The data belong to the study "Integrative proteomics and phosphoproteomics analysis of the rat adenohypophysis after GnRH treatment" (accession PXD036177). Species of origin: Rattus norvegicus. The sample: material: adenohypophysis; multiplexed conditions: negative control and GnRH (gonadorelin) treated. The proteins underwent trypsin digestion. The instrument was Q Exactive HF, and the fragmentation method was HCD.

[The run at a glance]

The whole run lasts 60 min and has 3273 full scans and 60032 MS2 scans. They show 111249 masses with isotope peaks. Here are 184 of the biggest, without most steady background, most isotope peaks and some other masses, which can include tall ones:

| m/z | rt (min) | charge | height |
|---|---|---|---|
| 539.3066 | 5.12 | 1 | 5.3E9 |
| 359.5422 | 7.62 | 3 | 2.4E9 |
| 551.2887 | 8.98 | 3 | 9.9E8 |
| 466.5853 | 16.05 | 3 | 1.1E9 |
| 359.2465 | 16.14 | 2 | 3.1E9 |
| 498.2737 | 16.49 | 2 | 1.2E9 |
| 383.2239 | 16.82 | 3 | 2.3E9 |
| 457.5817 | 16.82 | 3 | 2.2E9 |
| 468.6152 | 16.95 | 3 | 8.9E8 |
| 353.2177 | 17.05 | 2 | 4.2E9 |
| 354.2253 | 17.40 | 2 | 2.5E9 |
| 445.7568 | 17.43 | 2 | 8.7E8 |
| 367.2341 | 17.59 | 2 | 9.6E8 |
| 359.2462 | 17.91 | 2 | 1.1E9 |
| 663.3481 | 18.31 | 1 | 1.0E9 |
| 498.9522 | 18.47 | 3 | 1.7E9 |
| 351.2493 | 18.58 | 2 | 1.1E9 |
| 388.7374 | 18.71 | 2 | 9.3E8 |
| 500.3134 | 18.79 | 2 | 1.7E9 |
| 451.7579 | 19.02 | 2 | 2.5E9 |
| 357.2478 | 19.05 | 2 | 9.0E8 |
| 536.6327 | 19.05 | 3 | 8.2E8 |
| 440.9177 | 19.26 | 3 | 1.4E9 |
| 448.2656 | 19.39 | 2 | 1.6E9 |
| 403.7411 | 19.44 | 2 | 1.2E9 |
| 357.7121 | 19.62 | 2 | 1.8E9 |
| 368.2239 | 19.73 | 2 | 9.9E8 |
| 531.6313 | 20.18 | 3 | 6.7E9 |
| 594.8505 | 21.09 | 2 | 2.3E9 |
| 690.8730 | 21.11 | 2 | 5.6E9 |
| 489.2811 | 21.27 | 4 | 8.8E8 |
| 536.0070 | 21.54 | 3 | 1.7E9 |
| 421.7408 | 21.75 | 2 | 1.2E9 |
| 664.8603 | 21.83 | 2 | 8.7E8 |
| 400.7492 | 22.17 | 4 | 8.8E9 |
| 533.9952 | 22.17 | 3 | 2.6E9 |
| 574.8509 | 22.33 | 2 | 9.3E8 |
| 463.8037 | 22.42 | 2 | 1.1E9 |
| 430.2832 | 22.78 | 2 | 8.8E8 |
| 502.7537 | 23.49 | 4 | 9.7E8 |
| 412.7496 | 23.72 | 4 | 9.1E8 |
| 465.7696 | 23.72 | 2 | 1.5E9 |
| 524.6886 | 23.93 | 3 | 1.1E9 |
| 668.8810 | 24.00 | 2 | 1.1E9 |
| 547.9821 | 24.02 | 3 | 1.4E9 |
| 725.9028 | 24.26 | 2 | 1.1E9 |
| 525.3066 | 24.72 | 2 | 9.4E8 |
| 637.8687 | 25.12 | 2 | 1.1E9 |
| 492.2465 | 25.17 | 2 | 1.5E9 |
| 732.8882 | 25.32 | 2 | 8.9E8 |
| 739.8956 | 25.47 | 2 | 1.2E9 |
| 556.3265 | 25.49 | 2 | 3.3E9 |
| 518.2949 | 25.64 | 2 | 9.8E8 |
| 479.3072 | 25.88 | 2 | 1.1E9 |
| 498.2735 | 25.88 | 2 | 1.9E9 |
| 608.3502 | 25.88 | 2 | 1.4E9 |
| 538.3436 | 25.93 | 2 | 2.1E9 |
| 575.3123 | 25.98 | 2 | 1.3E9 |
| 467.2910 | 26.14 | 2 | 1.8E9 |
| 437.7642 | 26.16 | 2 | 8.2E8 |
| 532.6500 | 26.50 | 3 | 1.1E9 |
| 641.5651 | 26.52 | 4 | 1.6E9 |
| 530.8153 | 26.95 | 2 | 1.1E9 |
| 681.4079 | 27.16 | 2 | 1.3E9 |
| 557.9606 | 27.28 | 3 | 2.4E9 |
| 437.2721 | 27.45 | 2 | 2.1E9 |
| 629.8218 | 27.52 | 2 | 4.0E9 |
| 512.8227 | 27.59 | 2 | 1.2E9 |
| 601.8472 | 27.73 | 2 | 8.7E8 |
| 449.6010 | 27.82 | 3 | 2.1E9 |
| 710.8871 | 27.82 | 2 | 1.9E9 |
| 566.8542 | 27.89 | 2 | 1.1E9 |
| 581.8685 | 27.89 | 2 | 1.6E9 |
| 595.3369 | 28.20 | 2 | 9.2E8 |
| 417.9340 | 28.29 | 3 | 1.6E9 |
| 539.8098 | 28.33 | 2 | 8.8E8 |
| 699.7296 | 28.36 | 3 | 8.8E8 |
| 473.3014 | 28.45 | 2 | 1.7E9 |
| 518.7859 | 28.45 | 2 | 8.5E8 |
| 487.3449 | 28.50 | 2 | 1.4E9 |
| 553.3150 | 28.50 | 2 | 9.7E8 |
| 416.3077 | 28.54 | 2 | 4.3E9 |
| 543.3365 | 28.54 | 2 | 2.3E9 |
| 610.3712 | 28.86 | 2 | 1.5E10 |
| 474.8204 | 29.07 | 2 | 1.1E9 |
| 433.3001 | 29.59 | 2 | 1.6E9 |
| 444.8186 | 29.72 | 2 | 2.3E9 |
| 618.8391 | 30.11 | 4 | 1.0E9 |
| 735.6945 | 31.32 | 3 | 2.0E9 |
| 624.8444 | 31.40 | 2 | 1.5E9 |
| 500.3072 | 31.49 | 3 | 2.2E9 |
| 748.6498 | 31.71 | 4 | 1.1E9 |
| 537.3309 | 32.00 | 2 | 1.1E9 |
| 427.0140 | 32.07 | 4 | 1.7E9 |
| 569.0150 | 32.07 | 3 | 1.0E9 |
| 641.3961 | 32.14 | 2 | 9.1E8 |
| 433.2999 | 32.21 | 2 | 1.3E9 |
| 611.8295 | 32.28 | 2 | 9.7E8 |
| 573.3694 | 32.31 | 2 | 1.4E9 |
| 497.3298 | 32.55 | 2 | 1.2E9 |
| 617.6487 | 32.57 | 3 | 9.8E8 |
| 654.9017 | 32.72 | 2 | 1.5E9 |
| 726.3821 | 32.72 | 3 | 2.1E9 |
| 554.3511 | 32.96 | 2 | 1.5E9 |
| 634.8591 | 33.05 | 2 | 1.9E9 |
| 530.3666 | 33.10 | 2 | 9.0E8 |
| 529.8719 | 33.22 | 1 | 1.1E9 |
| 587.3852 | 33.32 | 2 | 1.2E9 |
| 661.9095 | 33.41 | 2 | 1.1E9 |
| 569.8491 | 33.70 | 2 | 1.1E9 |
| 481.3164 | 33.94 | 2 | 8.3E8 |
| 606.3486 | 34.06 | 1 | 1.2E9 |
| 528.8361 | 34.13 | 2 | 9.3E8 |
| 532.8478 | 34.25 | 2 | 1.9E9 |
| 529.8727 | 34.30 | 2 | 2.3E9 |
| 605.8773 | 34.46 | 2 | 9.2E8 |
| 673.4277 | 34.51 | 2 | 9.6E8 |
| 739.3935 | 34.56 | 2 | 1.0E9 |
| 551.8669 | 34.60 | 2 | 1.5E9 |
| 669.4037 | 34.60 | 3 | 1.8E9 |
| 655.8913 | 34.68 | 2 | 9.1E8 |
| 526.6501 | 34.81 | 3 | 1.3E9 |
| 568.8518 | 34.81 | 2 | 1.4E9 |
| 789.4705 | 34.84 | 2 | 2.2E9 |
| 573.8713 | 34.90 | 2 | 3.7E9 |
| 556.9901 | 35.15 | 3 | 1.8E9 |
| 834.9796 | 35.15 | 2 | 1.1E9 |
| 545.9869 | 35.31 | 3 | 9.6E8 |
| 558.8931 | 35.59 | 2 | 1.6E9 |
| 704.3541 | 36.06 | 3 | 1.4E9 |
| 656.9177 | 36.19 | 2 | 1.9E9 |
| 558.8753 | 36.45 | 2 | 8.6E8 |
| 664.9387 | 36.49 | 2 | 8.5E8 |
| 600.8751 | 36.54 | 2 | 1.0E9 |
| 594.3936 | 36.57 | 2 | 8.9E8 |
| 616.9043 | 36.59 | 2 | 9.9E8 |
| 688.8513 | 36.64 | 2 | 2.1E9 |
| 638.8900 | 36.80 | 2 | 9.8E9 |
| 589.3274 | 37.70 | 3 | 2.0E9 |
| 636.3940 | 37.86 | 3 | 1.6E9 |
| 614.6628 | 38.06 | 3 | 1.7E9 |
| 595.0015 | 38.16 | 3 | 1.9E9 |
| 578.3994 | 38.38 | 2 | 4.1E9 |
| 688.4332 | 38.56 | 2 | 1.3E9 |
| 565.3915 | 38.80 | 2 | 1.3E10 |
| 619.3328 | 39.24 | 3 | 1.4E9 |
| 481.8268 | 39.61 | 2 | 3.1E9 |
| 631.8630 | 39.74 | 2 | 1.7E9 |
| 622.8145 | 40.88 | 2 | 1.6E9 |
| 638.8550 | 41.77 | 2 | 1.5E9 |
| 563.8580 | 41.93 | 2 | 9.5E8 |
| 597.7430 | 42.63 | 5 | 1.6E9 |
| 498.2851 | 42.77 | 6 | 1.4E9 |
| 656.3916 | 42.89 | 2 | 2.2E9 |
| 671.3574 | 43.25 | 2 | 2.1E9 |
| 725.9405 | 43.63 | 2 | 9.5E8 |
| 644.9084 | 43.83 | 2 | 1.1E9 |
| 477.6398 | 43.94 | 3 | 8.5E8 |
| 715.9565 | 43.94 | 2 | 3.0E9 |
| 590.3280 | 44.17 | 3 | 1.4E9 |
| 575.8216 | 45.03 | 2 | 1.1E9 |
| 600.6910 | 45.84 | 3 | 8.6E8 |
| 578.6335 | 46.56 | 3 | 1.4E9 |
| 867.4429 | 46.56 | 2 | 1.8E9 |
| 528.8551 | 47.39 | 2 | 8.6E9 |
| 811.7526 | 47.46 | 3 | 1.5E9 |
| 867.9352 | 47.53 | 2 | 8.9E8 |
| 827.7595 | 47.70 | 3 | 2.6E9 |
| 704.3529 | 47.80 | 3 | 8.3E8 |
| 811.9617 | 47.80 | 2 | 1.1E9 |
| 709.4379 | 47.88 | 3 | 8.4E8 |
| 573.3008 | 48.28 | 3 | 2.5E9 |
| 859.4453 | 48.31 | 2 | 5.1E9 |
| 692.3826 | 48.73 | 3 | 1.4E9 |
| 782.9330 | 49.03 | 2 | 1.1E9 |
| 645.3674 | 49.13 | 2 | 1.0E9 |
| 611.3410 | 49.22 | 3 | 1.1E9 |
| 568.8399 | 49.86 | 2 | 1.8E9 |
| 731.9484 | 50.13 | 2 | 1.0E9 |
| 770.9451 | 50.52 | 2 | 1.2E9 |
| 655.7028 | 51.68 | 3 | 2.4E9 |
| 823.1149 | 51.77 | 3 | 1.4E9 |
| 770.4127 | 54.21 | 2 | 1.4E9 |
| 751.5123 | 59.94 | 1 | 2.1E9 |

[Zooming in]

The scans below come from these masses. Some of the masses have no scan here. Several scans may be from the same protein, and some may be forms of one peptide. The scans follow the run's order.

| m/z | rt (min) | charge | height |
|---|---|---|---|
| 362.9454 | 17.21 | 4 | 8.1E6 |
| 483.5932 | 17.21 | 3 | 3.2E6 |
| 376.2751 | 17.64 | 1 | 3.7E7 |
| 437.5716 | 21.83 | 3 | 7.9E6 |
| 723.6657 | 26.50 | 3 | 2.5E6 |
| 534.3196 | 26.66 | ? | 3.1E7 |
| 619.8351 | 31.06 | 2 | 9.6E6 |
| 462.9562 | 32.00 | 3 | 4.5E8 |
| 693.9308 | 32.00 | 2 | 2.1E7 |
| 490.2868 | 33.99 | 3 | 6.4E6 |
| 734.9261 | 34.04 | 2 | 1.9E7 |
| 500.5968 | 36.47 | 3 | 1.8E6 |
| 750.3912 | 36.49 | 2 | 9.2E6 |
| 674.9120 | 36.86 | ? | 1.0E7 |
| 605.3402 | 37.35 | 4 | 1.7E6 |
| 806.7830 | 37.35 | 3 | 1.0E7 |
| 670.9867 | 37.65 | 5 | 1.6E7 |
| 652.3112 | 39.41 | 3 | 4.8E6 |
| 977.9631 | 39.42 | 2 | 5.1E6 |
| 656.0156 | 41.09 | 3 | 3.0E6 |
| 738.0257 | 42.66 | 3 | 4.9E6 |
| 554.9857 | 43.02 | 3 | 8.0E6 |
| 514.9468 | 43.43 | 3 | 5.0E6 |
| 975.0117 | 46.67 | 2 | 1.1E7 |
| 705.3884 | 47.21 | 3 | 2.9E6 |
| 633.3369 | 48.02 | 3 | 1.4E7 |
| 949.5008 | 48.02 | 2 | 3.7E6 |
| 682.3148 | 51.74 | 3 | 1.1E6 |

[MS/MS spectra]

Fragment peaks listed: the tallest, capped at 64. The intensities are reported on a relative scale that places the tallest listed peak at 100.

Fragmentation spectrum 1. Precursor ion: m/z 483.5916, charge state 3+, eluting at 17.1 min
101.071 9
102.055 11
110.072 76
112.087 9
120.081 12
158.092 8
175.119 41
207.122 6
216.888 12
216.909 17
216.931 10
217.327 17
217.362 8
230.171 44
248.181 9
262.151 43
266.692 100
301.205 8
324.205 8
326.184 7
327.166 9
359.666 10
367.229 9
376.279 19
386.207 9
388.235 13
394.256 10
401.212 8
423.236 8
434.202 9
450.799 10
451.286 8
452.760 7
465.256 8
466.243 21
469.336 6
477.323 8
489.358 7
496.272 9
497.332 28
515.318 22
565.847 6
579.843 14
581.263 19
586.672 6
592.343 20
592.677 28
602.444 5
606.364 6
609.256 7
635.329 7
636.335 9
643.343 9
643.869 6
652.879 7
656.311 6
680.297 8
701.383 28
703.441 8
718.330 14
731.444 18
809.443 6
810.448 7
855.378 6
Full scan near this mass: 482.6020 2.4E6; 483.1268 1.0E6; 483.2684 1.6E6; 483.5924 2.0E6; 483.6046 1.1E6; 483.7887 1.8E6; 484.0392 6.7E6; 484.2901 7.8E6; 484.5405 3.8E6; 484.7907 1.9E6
Peaks accounted for:
175.119,y1
262.151,y2
434.202,y4
581.263,y5
718.330,y6
359.666,y6^2+
855.378,y7
497.332,b3
731.444,b5
158.092,y1-17
469.336,a3
110.072,H immonium
112.087,R-17 immonium
120.081,F immonium
230.171,whole tag
Plausible peptides:
1) [TMT6plex]-GPLPHHFGDSR	0.99
From: Crystallin beta-gamma domain containing 1 (Crybg1, D3ZD79)

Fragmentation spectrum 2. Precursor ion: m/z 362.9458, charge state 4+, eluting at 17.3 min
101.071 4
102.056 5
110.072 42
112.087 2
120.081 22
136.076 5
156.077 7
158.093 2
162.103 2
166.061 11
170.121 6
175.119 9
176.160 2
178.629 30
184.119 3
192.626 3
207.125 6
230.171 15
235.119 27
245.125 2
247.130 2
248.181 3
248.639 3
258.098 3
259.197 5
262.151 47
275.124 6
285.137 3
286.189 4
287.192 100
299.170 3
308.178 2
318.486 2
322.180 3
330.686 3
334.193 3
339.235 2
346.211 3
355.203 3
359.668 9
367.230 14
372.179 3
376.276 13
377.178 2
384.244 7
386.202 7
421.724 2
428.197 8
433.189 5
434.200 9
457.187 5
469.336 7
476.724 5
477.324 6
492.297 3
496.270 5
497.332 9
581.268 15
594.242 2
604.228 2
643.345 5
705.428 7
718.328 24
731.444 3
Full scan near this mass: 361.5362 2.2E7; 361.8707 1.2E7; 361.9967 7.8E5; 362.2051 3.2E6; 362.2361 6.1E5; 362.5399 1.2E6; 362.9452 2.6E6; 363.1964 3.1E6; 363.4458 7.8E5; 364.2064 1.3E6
The same neutral mass as scan 1, at another charge and at about the same time. Shared peaks include that scan's b3, b5, y1, y2, y4, y5, y6 and y6^2+.
Peaks accounted for:
175.119,y1
262.151,y2
377.178,y3
434.200,y4
581.268,y5
718.328,y6
359.668,y6^2+
428.197,y7^2+
476.724,y8^2+
287.192,b1
384.244,b2
497.332,b3
731.444,b5
158.093,y1-17
245.125,y2-17
259.197,a1
469.336,a3
207.125,internal-PH-28
235.119,internal-PH
247.130,internal-HH-28
275.124,internal-HH
285.137,internal-HF
372.179,internal-PHH
457.187,internal-HFGD
110.072,H immonium
112.087,R-17 immonium
120.081,F immonium
230.171,whole tag
Plausible peptides:
1) [TMT6plex]-GPLPHHFGDSR	0.99
From: Crystallin beta-gamma domain containing 1 (Crybg1, D3ZD79)

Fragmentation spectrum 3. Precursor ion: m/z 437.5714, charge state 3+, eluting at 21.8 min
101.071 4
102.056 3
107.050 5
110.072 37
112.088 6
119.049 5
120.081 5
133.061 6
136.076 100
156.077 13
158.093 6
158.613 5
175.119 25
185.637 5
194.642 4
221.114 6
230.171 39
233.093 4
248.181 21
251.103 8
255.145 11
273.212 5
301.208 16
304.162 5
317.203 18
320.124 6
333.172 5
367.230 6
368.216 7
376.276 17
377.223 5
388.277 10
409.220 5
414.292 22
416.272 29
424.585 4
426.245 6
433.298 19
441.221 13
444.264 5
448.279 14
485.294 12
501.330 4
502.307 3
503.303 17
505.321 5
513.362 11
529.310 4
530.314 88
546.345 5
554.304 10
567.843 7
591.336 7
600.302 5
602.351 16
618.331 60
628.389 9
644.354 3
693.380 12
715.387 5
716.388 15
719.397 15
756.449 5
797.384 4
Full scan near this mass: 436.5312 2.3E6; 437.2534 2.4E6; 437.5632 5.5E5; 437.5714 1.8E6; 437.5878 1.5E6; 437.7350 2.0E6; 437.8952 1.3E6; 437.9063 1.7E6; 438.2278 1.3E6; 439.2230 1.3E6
Peaks accounted for:
376.276,y1
433.298,y2
530.314,y3
693.380,y4
317.203,b1
416.272,b2
503.303,b3
618.331,b4
485.294,b3-18
388.277,a2
136.076,Y immonium
230.171,whole tag
Plausible peptides:
1) [TMT6plex]-SVSDYD[Dehydrated]GK[TMT6plex]	0.90
From: Protein disulfide-isomerase (P4hb, P04785)

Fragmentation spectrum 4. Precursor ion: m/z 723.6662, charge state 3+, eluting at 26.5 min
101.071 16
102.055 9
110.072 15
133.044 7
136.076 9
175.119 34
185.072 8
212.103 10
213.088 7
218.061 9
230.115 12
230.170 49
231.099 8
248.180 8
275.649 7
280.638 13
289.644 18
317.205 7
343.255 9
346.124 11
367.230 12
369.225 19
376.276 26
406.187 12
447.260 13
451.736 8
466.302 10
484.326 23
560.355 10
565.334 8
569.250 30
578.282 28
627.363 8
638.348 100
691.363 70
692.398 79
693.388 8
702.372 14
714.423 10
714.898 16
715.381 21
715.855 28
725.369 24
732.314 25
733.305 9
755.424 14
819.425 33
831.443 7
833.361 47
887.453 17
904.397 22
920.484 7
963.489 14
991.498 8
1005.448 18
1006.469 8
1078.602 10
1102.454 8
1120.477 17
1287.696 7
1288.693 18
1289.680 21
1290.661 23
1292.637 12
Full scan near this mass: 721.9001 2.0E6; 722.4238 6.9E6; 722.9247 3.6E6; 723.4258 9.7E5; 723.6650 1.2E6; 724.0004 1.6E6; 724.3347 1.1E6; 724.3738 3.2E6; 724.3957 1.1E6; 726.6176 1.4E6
Peaks accounted for:
175.119,y1
406.187,y3
569.250,y4
732.314,y5
833.361,y6
904.397,y7
1005.448,y8
1120.477,y9
578.282,b3
691.363,b4
819.425,b5
1102.454,y9-18
627.363,b4-64
755.424,b5-64
346.124,internal-TED
101.071,Q immonium
102.055,E immonium
133.044,C(cam) immonium
136.076,Y immonium
230.170,whole tag
Plausible peptides:
1) [TMT6plex]-M[Oxidation]NSLQTEDTATYYC[Carbamidomethyl]AR	0.99
From: Ig-like domain-containing protein (A0ABK0M649)

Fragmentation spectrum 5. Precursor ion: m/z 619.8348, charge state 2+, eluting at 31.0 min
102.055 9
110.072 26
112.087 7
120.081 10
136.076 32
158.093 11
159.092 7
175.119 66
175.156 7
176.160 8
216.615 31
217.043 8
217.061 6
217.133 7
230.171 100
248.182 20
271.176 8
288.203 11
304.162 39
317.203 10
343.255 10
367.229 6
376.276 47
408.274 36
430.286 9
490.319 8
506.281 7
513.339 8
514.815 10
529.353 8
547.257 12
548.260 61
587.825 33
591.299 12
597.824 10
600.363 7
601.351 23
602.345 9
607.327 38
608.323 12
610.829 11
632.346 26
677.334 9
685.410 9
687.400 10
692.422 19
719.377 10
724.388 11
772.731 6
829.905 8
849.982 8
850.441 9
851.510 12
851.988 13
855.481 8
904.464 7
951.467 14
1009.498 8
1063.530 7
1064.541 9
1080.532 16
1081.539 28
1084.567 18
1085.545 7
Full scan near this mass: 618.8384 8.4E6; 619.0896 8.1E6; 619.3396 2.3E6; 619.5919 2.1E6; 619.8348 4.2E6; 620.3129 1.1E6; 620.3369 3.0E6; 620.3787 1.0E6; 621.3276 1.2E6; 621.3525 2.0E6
Peaks accounted for:
175.119,y1
288.203,y2
607.327,y5
304.162,y5^2+
317.203,b1
430.286,b2
632.346,b4
719.377,b5
951.467,b7
1064.541,b8
158.093,y1-17
271.176,y2-17
904.464,y8-18
610.829,precursor-18^2+
112.087,R-17 immonium
230.171,whole tag
Plausible peptides:
1) [TMT6plex]-SLSDSMTLR	0.99
From: Crystallin beta-gamma domain containing 1 (Crybg1, D3ZD79)

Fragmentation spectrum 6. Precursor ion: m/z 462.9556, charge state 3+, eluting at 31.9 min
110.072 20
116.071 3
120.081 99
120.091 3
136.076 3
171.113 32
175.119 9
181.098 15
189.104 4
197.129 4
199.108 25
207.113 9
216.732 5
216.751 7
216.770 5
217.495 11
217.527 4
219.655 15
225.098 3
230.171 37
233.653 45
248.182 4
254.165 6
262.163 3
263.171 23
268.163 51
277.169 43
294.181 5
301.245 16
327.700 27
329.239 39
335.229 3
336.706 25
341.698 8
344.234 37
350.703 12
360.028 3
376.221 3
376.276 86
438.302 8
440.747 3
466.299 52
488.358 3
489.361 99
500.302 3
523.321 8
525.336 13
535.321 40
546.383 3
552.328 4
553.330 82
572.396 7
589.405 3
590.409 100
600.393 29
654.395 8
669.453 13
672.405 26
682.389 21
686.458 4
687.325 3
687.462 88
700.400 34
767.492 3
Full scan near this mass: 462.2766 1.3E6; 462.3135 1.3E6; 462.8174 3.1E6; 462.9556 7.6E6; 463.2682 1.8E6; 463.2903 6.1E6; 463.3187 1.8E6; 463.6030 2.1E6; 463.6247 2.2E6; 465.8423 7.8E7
Peaks accounted for:
376.276,y1
489.361,y2
590.409,y3
687.462,y4
344.234,y4^2+
329.239,b1
466.299,b2
233.653,b2^2+
553.330,b3
277.169,b3^2+
700.400,b4
350.703,b4^2+
572.396,y3-18
669.453,y4-18
335.229,y4-18^2+
535.321,b3-18
268.163,b3-18^2+
682.389,b4-18
341.698,b4-18^2+
440.747,b6-18^2+
301.245,a1
438.302,a2
525.336,a3
672.405,a4
171.113,internal-PT-28
181.098,internal-PT-18
199.108,internal-PT
225.098,internal-HS
110.072,H immonium
120.081,F immonium
230.171,whole tag
Plausible peptides:
1) [TMT6plex]-VHSFPTLK[TMT6plex]	0.99
From: Protein disulfide-isomerase (P4hb, P04785)

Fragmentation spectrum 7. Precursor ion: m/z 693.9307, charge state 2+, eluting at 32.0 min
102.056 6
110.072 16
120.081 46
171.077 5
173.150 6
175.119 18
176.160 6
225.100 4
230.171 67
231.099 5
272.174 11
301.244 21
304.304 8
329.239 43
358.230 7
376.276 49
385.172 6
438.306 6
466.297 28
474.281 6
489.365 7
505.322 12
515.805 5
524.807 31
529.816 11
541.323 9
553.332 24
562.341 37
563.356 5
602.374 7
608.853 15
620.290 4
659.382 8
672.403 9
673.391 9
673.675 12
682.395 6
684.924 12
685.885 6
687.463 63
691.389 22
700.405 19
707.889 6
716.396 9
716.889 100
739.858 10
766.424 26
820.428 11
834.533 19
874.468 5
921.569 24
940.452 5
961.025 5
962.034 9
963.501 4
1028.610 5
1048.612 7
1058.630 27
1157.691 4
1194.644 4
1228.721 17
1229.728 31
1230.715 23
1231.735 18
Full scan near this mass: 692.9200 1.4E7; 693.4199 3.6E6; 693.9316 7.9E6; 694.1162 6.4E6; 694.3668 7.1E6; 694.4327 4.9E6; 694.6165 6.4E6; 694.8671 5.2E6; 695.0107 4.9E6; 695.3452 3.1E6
Same neutral mass as scan 6, at another charge and at about the same time. Recurring here: scan 6's b1, b2, b3, b4, y1, y2 and y4.
Peaks accounted for:
376.276,y1
489.365,y2
687.463,y4
834.533,y5
921.569,y6
1058.630,y7
529.816,y7^2+
329.239,b1
466.297,b2
553.332,b3
700.405,b4
682.395,b4-18
301.244,a1
438.306,a2
672.403,a4
684.924,precursor-18^2+
110.072,H immonium
120.081,F immonium
230.171,whole tag
Plausible peptides:
1) [TMT6plex]-VHSFPTLK[TMT6plex]	0.99
From: Protein disulfide-isomerase (P4hb, P04785)
Likely co-fragmented peptide: [TMT6plex]-K[TMT6plex]GSSETPATDVFSSTEEGEK[TMT6plex]/4 at m/z 694.12, with y2 505.322, y3 562.341, y4 691.389, y5 820.428, b6 1048.612

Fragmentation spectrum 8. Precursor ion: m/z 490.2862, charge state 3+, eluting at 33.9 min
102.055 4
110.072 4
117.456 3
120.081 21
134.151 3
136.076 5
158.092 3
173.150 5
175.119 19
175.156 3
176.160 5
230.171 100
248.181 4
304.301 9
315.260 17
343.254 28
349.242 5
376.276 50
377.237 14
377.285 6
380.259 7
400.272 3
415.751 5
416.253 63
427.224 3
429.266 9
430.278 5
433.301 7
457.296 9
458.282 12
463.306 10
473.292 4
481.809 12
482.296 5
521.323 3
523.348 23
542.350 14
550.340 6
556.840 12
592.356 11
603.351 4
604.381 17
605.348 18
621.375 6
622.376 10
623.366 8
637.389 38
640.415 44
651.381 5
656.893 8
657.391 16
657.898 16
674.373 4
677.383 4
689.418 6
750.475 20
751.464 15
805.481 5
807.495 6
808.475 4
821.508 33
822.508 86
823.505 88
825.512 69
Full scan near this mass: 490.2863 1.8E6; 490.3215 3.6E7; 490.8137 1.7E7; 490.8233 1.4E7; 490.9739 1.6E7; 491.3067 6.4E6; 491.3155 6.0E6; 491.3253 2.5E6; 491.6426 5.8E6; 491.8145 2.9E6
Peaks accounted for:
376.276,y1
463.306,y2
550.340,y3
651.381,y4
429.266,b2
542.350,b3
689.418,b4
102.055,E immonium
120.081,F immonium
230.171,whole tag
Plausible peptides:
1) [TMT6plex]-AQLFETSSK[TMT6plex]	0.90
From: RAB24, member RAS oncogene family (Rab24, A0A096MKB0)

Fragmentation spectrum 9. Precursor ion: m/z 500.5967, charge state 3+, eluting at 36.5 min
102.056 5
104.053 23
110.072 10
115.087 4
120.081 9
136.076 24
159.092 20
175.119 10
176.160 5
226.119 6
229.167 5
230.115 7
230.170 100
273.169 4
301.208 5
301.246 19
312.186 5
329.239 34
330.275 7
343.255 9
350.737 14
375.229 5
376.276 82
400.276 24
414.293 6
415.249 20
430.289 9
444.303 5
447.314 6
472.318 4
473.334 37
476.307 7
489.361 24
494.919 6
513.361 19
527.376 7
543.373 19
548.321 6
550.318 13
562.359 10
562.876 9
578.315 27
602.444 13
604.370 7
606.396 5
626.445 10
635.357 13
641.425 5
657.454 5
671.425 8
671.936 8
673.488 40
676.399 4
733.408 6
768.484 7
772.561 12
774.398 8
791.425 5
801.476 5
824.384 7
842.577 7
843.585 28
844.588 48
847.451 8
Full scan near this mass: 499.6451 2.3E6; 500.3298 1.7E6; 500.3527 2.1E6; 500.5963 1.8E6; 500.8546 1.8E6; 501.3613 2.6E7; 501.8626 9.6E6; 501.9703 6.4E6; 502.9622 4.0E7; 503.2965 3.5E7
Peaks accounted for:
376.276,y1
562.359,y2
676.399,y3
791.425,y4
301.208,b1
415.249,b2
578.315,b3
824.384,b5
273.169,y2-17^2+
774.398,y4-17
550.318,a3
494.919,precursor-17^3+
104.053,M immonium
136.076,Y immonium
159.092,W immonium
230.170,whole tag
Plausible peptides:
1) [TMT6plex]-ANYMDNWK[TMT6plex]	0.99
From: Nucleoporin SEH1 (rCG_46902, A6IXW2)

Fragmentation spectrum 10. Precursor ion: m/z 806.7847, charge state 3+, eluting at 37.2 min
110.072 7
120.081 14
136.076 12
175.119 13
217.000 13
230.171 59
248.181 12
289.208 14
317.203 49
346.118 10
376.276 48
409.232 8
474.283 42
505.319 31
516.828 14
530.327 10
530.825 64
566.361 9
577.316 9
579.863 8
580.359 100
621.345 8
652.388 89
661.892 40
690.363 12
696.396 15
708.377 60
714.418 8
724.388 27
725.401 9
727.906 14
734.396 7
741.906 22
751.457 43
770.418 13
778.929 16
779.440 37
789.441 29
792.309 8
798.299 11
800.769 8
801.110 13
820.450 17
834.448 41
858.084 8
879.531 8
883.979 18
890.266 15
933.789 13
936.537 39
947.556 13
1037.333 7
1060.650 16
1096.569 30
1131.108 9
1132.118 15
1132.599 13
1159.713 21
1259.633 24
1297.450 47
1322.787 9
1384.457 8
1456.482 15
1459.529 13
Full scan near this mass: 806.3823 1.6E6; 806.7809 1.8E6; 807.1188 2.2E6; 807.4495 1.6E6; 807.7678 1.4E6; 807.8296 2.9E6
Peaks accounted for:
376.276,y1
505.319,y2
652.388,y3
751.457,y4
936.537,y6
1096.569,y7
1259.633,y8
947.556,b5
474.283,b5^2+
1060.650,b6
530.825,b6^2+
1159.713,b7
580.359,b7^2+
1322.787,b8
661.892,b8^2+
741.906,b9^2+
770.418,b10^2+
834.448,b11^2+
883.979,b12^2+
801.110,precursor-17^3+
346.118,internal-C[Carbamidomethyl]GQ
120.081,F immonium
136.076,Y immonium
230.171,whole tag
Plausible peptides:
1) [TMT6plex]-K[TMT6plex]SSGEIVYC[Carbamidomethyl]GQVFEK[TMT6plex]	0.99
From: Large ribosomal subunit protein eL20 (Rpl18a, P62718)

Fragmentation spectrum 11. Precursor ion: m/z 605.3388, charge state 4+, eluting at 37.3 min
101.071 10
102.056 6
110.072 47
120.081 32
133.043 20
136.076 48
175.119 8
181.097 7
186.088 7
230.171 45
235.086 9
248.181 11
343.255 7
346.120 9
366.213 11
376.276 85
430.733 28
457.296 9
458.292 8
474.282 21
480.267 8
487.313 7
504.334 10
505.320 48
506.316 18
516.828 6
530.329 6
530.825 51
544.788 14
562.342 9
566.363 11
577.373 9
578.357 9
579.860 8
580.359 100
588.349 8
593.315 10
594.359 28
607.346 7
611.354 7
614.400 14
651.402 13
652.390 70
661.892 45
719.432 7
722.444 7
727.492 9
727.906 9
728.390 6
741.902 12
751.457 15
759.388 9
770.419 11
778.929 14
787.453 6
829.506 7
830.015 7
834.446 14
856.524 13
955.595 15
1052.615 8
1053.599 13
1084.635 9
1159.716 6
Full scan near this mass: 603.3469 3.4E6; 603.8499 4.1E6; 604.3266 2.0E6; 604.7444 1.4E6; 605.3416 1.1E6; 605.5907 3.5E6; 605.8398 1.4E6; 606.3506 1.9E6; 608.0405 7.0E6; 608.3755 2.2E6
The same neutral mass as scan 10, at another charge and at about the same time. Recurring here: that scan's b8^2+, b9^2+, b10^2+, b11^2+, y1, y2, y3 and y4.
Peaks accounted for:
376.276,y1
505.320,y2
652.390,y3
751.457,y4
474.282,b5^2+
530.825,b6^2+
1159.716,b7
580.359,b7^2+
661.892,b8^2+
741.902,b9^2+
770.419,b10^2+
834.446,b11^2+
487.313,y2-18
186.088,internal-GQ
346.120,internal-C[Carbamidomethyl]GQ
101.071,Q immonium
102.056,E immonium
120.081,F immonium
133.043,C(cam) immonium
136.076,Y immonium
230.171,whole tag
Plausible peptides:
1) [TMT6plex]-K[TMT6plex]SSGEIVYC[Carbamidomethyl]GQVFEK[TMT6plex]	0.99
From: Large ribosomal subunit protein eL20 (Rpl18a, P62718)
Likely co-fragmented peptide: [TMT6plex]-NLHHEVELGVLLGR/3 at m/z 605.69, with y1 175.119, b2 457.296, b3 594.359, y6 614.400, y8 856.524, y9 955.595, y10 1084.635

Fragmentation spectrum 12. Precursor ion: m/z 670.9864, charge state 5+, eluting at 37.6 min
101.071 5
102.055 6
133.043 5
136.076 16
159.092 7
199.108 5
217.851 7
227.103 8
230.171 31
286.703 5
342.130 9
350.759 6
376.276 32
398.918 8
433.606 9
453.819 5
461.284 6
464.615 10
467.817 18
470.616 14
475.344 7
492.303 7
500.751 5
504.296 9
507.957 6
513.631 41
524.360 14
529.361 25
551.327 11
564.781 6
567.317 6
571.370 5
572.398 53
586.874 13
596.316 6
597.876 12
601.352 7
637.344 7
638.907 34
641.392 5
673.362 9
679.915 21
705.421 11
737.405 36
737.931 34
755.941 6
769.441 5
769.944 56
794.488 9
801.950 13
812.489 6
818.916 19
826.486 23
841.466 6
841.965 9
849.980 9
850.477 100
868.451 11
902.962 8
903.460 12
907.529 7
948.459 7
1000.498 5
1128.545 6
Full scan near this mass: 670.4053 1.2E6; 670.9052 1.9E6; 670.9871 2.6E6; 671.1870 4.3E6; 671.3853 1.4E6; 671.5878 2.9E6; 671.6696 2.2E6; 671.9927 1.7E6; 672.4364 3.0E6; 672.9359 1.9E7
Peaks accounted for:
376.276,y1
475.344,y2
572.398,y3
286.703,y3^2+
529.361,y5^2+
586.874,y6^2+
679.915,y7^2+
801.950,y9^2+
850.477,y10^2+
567.317,y10^3+
350.759,b2^2+
467.817,b4^2+
524.360,b5^2+
597.876,b6^2+
398.918,b6^3+
641.392,b7^2+
705.421,b8^2+
470.616,b8^3+
769.944,b9^2+
513.631,b9^3+
826.486,b10^2+
551.327,b10^3+
841.466,y10-18^2+
841.965,y10-17^2+
199.108,internal-PE-28
227.103,internal-PE
342.130,internal-PED
601.352,internal-DK[TMT6plex]Q
1000.498,internal-PEDWDK[TMT6plex]
101.071,Q immonium
102.055,E immonium
159.092,W immonium
230.171,whole tag
Plausible peptides:
1) [TMT6plex]-IK[TMT6plex]PHLM[Oxidation]SQELPEDWDK[TMT6plex]QPVK[TMT6plex]	0.99
From: Protein disulfide-isomerase (P4hb, P04785)

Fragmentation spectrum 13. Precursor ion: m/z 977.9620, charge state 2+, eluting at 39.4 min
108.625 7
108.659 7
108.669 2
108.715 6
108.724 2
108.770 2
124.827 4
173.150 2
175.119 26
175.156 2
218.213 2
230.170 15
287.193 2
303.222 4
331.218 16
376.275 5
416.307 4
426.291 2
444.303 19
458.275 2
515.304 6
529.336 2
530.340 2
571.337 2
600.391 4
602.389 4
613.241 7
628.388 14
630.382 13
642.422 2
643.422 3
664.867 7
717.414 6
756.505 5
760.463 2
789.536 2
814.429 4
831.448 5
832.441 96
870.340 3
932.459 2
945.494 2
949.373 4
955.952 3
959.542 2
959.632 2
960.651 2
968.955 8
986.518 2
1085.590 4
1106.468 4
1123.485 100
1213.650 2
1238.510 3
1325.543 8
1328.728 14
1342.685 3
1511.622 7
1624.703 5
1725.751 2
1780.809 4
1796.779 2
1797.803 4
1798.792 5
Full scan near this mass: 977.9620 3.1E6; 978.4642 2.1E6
Peaks accounted for:
175.119,y1
613.241,y4
870.340,y6
1123.485,y9
1238.510,y10
1325.543,y11
1511.622,y12
1624.703,y13
331.218,b1
444.303,b2
630.382,b3
717.414,b4
832.441,b5
986.518,b7
1085.590,b8
1213.650,b9
1342.685,b10
1780.809,b13
1106.468,y9-17
426.291,b2-18
814.429,b5-18
303.222,a1
416.307,a2
602.389,a3
968.955,precursor-18^2+
230.170,whole tag
Plausible peptides:
1) [TMT6plex]-TLWSDPGVQEC[Carbamidomethyl]YDR	0.99
From: Guanine nucleotide-binding protein subunit alpha-11 (Gna11, Q9JID2)

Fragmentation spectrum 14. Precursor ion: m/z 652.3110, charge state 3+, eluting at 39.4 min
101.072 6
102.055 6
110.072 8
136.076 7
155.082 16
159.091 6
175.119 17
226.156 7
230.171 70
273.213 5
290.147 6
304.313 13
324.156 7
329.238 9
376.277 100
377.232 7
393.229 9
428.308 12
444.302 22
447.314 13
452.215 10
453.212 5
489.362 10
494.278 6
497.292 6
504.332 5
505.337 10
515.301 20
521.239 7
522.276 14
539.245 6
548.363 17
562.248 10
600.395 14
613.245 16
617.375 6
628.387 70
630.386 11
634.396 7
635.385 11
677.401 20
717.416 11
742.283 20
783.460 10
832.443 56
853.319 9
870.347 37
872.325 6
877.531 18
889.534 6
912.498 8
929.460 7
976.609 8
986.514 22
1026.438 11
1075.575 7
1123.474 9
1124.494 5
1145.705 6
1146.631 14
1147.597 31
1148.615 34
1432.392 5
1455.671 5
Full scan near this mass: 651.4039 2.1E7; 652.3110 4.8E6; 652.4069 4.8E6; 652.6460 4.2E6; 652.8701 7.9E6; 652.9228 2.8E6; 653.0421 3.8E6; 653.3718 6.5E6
The same neutral mass as scan 13, in a different charge state and at about the same time. Recurring here: scan 13's b3, b4, b5, b7, y1, y4, y6 and y9.
Peaks accounted for:
175.119,y1
290.147,y2
453.212,y3
613.245,y4
742.283,y5
870.347,y6
1026.438,y8
1123.474,y9
562.248,y9^2+
444.302,b2
630.386,b3
717.416,b4
832.443,b5
986.514,b7
853.319,y6-17
101.072,Q immonium
102.055,E immonium
136.076,Y immonium
159.091,W immonium
230.171,whole tag
Plausible peptides:
1) [TMT6plex]-TLWSDPGVQEC[Carbamidomethyl]YDR	0.99
From: Guanine nucleotide-binding protein subunit alpha-11 (Gna11, Q9JID2)

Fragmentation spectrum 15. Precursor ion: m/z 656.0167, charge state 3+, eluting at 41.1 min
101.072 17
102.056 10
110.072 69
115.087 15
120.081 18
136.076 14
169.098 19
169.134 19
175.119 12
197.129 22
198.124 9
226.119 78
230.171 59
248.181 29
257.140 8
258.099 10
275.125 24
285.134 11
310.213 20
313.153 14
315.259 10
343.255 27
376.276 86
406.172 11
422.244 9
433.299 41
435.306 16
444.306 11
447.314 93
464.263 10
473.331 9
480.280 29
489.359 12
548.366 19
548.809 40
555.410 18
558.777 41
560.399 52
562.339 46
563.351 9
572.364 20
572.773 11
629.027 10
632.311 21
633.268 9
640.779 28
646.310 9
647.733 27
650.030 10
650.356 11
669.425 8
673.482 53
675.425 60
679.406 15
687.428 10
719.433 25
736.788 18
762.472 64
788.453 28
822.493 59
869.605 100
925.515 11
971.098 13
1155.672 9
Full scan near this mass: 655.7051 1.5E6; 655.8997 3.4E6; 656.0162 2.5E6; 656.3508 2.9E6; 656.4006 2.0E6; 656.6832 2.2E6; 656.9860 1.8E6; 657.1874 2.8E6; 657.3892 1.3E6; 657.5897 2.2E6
Peaks accounted for:
376.276,y1
433.299,y2
562.339,y3
675.425,y4
822.493,y5
480.280,y6^2+
548.809,y7^2+
343.255,b1
444.306,b2
572.364,b3
719.433,b4
572.773,b7^2+
646.310,b8^2+
315.259,a1
101.072,Q immonium
102.056,E immonium
110.072,H immonium
120.081,F immonium
230.171,whole tag
Plausible peptides:
1) [TMT6plex]-ITQFC[Trioxidation]HHFLEGK[TMT6plex]	0.90
From: Protein disulfide-isomerase (P4hb, P04785)

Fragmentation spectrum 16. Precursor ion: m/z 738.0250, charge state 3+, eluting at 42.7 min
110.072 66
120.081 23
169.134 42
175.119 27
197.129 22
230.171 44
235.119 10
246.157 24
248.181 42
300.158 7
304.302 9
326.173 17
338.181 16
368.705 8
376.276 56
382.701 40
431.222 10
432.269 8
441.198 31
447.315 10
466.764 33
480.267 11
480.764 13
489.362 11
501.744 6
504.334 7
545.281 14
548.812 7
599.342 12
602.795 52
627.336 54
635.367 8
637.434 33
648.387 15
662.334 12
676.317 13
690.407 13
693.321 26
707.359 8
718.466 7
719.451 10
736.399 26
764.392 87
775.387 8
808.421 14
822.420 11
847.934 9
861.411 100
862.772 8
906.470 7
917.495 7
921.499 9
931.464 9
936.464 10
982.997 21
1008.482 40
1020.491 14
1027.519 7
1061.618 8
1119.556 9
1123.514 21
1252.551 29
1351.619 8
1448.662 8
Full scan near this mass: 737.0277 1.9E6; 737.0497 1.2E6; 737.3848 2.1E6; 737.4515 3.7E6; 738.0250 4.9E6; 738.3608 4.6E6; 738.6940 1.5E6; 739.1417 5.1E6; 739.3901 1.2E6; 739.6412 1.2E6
Peaks accounted for:
175.119,y1
338.181,y2
693.321,y5
861.411,y7
1008.482,y8
1123.514,y9
1252.551,y10
1351.619,y11
1448.662,y12
480.267,b2
627.336,b3
764.392,b4
382.701,b4^2+
431.222,b5^2+
480.764,b6^2+
545.281,b7^2+
602.795,b8^2+
599.342,a3
736.399,a4
169.134,internal-PV-28
197.129,internal-PV
235.119,internal-HP
326.173,internal-PVE
441.198,internal-PVED
110.072,H immonium
120.081,F immonium
230.171,whole tag
Plausible peptides:
1) [TMT6plex]-YSFHPVEDFPAPEEYR	0.99
From: WAS/WASL interacting protein family, member 2 (Wipf2, D3ZUD3)

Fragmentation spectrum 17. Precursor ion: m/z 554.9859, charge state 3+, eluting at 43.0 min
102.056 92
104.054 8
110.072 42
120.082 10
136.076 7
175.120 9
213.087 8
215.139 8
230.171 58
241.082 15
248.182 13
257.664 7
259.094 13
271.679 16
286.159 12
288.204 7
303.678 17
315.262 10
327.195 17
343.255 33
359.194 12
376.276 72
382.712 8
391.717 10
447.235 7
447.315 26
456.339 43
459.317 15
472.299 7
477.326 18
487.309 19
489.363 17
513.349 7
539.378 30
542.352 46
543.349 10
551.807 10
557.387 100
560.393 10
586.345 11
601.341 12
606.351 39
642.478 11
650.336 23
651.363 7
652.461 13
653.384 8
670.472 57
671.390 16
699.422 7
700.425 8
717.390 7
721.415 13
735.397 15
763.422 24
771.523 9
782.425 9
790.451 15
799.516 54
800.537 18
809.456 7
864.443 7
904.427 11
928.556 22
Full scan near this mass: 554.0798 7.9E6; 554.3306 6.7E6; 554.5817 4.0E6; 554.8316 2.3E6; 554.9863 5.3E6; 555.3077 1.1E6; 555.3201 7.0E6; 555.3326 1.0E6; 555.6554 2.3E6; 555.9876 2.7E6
Peaks accounted for:
376.276,y1
459.317,y2
606.351,y3
303.678,y3^2+
735.397,y4
864.443,y5
343.255,b1
456.339,b2
557.387,b3
670.472,b4
799.516,b5
928.556,b6
542.352,y3-64
271.679,y3-64^2+
671.390,y4-64
717.390,y4-18
359.194,y4-18^2+
539.378,b3-18
652.461,b4-18
315.262,a1
642.478,a4
771.523,a5
215.139,internal-IT
241.082,internal-EE-18
259.094,internal-EE
102.056,E immonium
104.054,M immonium
230.171,whole tag
Plausible peptides:
1) [TMT6plex]-LITLEEEM[Oxidation]T[Dehydrated]K[TMT6plex]	0.90
From: Protein disulfide-isomerase (P4hb, P04785)

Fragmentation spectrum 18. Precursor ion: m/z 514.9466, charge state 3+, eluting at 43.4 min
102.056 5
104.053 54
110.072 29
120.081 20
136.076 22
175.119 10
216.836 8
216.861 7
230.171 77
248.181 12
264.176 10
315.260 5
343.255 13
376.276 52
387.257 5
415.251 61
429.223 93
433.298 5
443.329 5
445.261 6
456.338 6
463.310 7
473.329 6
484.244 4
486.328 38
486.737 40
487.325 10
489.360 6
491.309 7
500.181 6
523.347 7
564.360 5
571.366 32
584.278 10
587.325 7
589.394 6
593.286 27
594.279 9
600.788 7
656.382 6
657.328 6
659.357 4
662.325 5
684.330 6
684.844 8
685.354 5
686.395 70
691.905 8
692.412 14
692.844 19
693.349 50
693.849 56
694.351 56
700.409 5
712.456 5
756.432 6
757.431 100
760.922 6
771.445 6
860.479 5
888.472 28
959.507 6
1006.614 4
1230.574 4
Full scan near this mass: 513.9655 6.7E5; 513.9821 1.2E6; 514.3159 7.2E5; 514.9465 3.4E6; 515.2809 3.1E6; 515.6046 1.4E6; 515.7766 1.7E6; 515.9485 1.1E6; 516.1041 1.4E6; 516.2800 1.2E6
Peaks accounted for:
376.276,y1
429.223,y6^2+
486.737,y7^2+
600.788,y9^2+
343.255,b1
456.338,b2
571.366,b3
686.395,b4
757.431,b5
888.472,b6
959.507,b7
315.260,a1
860.479,a6
104.053,M immonium
230.171,whole tag
Plausible peptides:
1) [TMT6plex]-LLDDAMAADK[TMT6plex] with a sodium ion in place of a proton (+21.982 Da) (unlocalised)	0.90
From: Glyoxalase domain-containing protein 4 (Glod4, Q5I0D1)

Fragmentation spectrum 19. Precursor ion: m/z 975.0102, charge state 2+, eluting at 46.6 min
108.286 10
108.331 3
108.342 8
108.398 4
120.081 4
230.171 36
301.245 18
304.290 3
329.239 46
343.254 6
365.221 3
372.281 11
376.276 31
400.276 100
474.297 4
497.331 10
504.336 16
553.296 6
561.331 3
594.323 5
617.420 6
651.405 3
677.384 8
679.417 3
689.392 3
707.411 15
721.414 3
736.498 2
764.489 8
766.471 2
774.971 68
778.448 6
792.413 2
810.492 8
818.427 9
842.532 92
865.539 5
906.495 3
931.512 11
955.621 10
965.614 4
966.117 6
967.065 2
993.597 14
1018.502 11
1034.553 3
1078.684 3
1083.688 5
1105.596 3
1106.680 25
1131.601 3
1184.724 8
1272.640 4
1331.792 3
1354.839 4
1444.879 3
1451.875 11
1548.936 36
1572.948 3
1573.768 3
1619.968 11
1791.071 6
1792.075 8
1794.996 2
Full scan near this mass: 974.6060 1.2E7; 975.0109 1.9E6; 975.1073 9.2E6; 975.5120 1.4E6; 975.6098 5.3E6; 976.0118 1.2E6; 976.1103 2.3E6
Peaks accounted for:
376.276,y1
677.384,y3
792.413,y4
1018.502,y6
1131.601,y7
343.254,b1
474.297,b2
561.331,b3
689.392,b4
818.427,b5
931.512,b6
1272.640,b9
1573.768,b11
230.171,whole tag
Plausible peptides:
1) [TMT6plex]-LMSQELPEDWDK[TMT6plex]	0.90
From: Protein disulfide-isomerase (P4hb, P04785)

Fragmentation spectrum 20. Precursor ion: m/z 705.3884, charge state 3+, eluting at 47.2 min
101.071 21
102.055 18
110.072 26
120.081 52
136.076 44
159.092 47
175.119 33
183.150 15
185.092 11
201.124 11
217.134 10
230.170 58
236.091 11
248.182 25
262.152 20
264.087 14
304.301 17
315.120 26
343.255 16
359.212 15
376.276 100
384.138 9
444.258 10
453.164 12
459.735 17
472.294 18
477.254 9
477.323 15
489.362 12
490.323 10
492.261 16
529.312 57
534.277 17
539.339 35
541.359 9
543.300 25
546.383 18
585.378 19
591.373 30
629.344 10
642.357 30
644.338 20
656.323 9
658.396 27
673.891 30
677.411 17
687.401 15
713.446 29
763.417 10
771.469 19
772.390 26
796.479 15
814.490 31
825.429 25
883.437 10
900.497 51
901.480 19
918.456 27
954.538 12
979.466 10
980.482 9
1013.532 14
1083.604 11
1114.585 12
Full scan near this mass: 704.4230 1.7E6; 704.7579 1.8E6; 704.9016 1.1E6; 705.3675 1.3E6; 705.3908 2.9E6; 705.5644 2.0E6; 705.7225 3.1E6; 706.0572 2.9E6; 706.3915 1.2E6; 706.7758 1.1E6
Peaks accounted for:
175.119,y1
262.152,y2
529.312,y5
644.338,y6
772.390,y7
1013.532,y9
1114.585,y10
359.212,b1
472.294,b2
585.378,b3
713.446,b4
814.490,b5
883.437,y8-17
796.479,b5-18
1083.604,b7-18
101.071,Q immonium
102.055,E immonium
159.092,W immonium
230.170,whole tag
Plausible peptides:
1) [TMT6plex]-EILQTWTIQQDGPISR	0.99
From: Kaptin (Actin binding protein) (Predicted), isoform CRA_a (Kptn, B2RYG4)

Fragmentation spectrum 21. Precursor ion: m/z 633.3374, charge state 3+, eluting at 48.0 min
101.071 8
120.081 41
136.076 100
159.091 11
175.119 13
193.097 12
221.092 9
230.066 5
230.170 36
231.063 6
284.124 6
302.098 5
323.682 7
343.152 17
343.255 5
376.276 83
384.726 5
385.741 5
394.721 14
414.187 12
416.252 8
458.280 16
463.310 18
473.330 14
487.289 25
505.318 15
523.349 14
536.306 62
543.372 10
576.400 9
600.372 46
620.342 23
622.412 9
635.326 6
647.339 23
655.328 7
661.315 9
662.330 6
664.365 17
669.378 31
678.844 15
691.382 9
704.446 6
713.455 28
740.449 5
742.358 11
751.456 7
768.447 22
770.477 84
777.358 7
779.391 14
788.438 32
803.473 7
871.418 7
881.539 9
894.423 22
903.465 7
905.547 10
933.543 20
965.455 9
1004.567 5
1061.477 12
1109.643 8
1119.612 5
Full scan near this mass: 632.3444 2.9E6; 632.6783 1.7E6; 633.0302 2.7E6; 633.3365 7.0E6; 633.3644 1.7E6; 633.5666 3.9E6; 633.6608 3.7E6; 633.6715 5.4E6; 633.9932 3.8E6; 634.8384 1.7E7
Peaks accounted for:
376.276,y1
536.306,y2
664.365,y3
779.391,y4
894.423,y5
965.455,y6
416.252,b1
487.289,b2
600.372,b3
713.455,b4
770.477,b5
933.543,b6
1004.567,b7
1119.612,b8
647.339,y3-17
905.547,a6
193.097,internal-GY-28
221.092,internal-GY
231.063,internal-DD
302.098,internal-ADD
101.071,Q immonium
136.076,Y immonium
159.091,W immonium
230.170,whole tag
Plausible peptides:
1) [TMT6plex]-WALLGYADDQC[Carbamidomethyl]K[TMT6plex]	0.99
From: Glyoxalase domain-containing protein 4 (Glod4, Q5I0D1)
Likely co-fragmented peptide: [TMT6plex]-IDPNVLLDPADEK[TMT6plex]/3 at m/z 633.03, with b2 458.280, y2 505.318, y3 620.342, b4 669.378, y4 691.382, b5 768.447, y5 788.438, y6 903.465, b8 1109.643

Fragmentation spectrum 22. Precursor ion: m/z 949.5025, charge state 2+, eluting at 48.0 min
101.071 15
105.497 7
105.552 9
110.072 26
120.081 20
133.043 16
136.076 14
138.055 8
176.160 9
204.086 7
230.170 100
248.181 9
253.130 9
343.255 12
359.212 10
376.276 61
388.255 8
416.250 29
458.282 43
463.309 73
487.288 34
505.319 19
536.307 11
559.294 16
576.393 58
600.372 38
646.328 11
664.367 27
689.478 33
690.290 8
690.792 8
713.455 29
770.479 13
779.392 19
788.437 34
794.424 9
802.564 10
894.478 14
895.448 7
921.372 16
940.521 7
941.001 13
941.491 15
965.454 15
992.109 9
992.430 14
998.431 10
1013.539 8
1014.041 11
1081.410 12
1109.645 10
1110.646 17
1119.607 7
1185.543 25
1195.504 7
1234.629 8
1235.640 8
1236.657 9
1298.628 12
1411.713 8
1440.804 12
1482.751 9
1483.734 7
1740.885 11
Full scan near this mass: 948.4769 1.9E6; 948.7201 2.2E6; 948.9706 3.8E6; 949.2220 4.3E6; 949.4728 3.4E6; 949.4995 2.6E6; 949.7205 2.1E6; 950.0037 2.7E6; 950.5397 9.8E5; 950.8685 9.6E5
The same neutral mass as scan 21, at another charge and at about the same time. Shared peaks include scan 21's b4, b5, b8, y1, y2, y3, y4 and y6.
Peaks accounted for:
376.276,y1
536.307,y2
664.367,y3
779.392,y4
965.454,y6
1185.543,y8
1298.628,y9
1411.713,y10
1482.751,y11
416.250,b1
487.288,b2
600.372,b3
713.455,b4
770.479,b5
1119.607,b8
1234.629,b9
388.255,a1
101.071,Q immonium
133.043,C(cam) immonium
136.076,Y immonium
230.170,whole tag
1235.640,b9 iso1
Plausible peptides:
1) [TMT6plex]-WALLGYADDQC[Carbamidomethyl]K[TMT6plex]	0.99
From: Glyoxalase domain-containing protein 4 (Glod4, Q5I0D1)

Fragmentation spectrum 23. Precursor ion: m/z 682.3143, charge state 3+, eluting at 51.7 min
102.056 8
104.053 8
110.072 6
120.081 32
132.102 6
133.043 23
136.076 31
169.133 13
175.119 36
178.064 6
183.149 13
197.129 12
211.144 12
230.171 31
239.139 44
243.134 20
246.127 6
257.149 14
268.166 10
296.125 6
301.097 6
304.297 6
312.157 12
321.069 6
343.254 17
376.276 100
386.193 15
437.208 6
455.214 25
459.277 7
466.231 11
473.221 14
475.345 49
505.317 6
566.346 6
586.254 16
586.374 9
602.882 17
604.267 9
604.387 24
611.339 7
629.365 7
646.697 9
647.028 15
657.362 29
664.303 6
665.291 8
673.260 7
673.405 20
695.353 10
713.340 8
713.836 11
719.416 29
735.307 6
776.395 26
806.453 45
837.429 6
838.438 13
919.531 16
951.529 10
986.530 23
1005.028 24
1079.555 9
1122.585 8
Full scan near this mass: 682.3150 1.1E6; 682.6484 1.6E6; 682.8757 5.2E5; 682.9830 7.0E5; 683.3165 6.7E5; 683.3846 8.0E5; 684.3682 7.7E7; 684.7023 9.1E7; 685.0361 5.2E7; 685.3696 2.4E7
Peaks accounted for:
376.276,y1
475.345,y2
604.387,y3
719.416,y4
806.453,y5
919.531,y6
1079.555,y7
257.149,b2
386.193,b3
473.221,b4
604.267,b5
735.307,b6
586.374,y3-18
239.139,b2-18
455.214,b4-18
586.254,b5-18
243.134,internal-LE
321.069,internal-C[Carbamidomethyl]C[Carbamidomethyl]
102.056,E immonium
104.053,M immonium
133.043,C(cam) immonium
230.171,whole tag
Plausible peptides:
1) [Acetyl]-TLESMMAC[Carbamidomethyl]C[Carbamidomethyl]LSDEVK[TMT6plex]	0.99
From: a variant or close relative of Guanine nucleotide-binding protein subunit alpha-11 (Gna11, Q9JID2)

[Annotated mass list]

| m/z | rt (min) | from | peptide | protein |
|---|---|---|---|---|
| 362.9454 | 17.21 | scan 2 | [TMT6plex]-GPLPHHFGDSR | Crybg1 |
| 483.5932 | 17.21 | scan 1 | [TMT6plex]-GPLPHHFGDSR | Crybg1 |
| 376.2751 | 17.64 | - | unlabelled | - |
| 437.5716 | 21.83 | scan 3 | [TMT6plex]-SVSDYD[Dehydrated]GK[TMT6plex] | P4hb |
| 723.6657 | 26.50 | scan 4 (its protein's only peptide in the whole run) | [TMT6plex]-M[Oxidation]NSLQTEDTATYYC[Carbamidomethyl]AR | Ig-like domain-containing protein (A0ABK0M649) (rests on one peptide) |
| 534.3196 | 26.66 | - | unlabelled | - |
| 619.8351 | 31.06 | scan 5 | [TMT6plex]-SLSDSMTLR | Crybg1 |
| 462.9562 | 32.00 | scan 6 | [TMT6plex]-VHSFPTLK[TMT6plex] | P4hb |
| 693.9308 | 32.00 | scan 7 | [TMT6plex]-VHSFPTLK[TMT6plex] | P4hb |
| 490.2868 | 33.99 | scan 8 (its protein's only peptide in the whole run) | [TMT6plex]-AQLFETSSK[TMT6plex] | Rab24 (rests on one peptide) |
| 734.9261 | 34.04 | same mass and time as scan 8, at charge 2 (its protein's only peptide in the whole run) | [TMT6plex]-AQLFETSSK[TMT6plex] | Rab24 (rests on one peptide) |
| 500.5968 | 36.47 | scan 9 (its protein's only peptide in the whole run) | [TMT6plex]-ANYMDNWK[TMT6plex] | Nucleoporin SEH1 (A6IXW2) (rests on one peptide) |
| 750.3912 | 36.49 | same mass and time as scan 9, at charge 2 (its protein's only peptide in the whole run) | [TMT6plex]-ANYMDNWK[TMT6plex] | Nucleoporin SEH1 (A6IXW2) (rests on one peptide) |
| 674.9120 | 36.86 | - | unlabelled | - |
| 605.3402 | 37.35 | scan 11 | [TMT6plex]-K[TMT6plex]SSGEIVYC[Carbamidomethyl]GQVFEK[TMT6plex] | Rpl18a |
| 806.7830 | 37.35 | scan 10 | [TMT6plex]-K[TMT6plex]SSGEIVYC[Carbamidomethyl]GQVFEK[TMT6plex] | Rpl18a |
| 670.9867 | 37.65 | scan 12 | [TMT6plex]-IK[TMT6plex]PHLM[Oxidation]SQELPEDWDK[TMT6plex]QPVK[TMT6plex] | P4hb |
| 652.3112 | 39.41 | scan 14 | [TMT6plex]-TLWSDPGVQEC[Carbamidomethyl]YDR | Gna11 |
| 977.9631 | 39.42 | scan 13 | [TMT6plex]-TLWSDPGVQEC[Carbamidomethyl]YDR | Gna11 |
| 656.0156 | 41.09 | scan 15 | [TMT6plex]-ITQFC[Trioxidation]HHFLEGK[TMT6plex] | P4hb |
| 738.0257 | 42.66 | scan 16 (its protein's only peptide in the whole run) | [TMT6plex]-YSFHPVEDFPAPEEYR | Wipf2 (rests on one peptide) |
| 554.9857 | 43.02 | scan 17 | [TMT6plex]-LITLEEEM[Oxidation]T[Dehydrated]K[TMT6plex] | P4hb |
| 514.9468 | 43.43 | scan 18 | [TMT6plex]-LLDDAMAADK[TMT6plex] with a sodium ion in place of a proton (+21.982 Da); the site is not settled | Glod4 |
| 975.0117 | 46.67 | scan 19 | [TMT6plex]-LMSQELPEDWDK[TMT6plex] | P4hb |
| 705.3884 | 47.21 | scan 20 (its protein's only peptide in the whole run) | [TMT6plex]-EILQTWTIQQDGPISR | Kptn (rests on one peptide) |
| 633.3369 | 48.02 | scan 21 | [TMT6plex]-WALLGYADDQC[Carbamidomethyl]K[TMT6plex] | Glod4 |
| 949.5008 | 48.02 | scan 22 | [TMT6plex]-WALLGYADDQC[Carbamidomethyl]K[TMT6plex] | Glod4 |
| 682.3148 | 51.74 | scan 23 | [Acetyl]-TLESMMAC[Carbamidomethyl]C[Carbamidomethyl]LSDEVK[TMT6plex] | a variant or close relative of Gna11 |

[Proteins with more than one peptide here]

- Scans 1, 2 and 5: 2 peptides of Crystallin beta-gamma domain containing 1 (Crybg1, D3ZD79). These scans cover residues 550-560 and 1360-1368 of its 2080 residues.
- Scans 3, 6, 7, 12, 15, 17 and 19: 6 peptides of Protein disulfide-isomerase (P4hb, P04785). These scans cover residues 266-273, 319-328, 341-372 and 439-446 of its 509 residues.
- Scans 13, 14 and 23: 2 peptides of Guanine nucleotide-binding protein subunit alpha-11 (Gna11, Q9JID2) or of its close relatives.
- Scans 18, 21 and 22: 2 peptides of Glyoxalase domain-containing protein 4 (Glod4, Q5I0D1). These scans cover residues 172-183 and 274-283 of its 298 residues.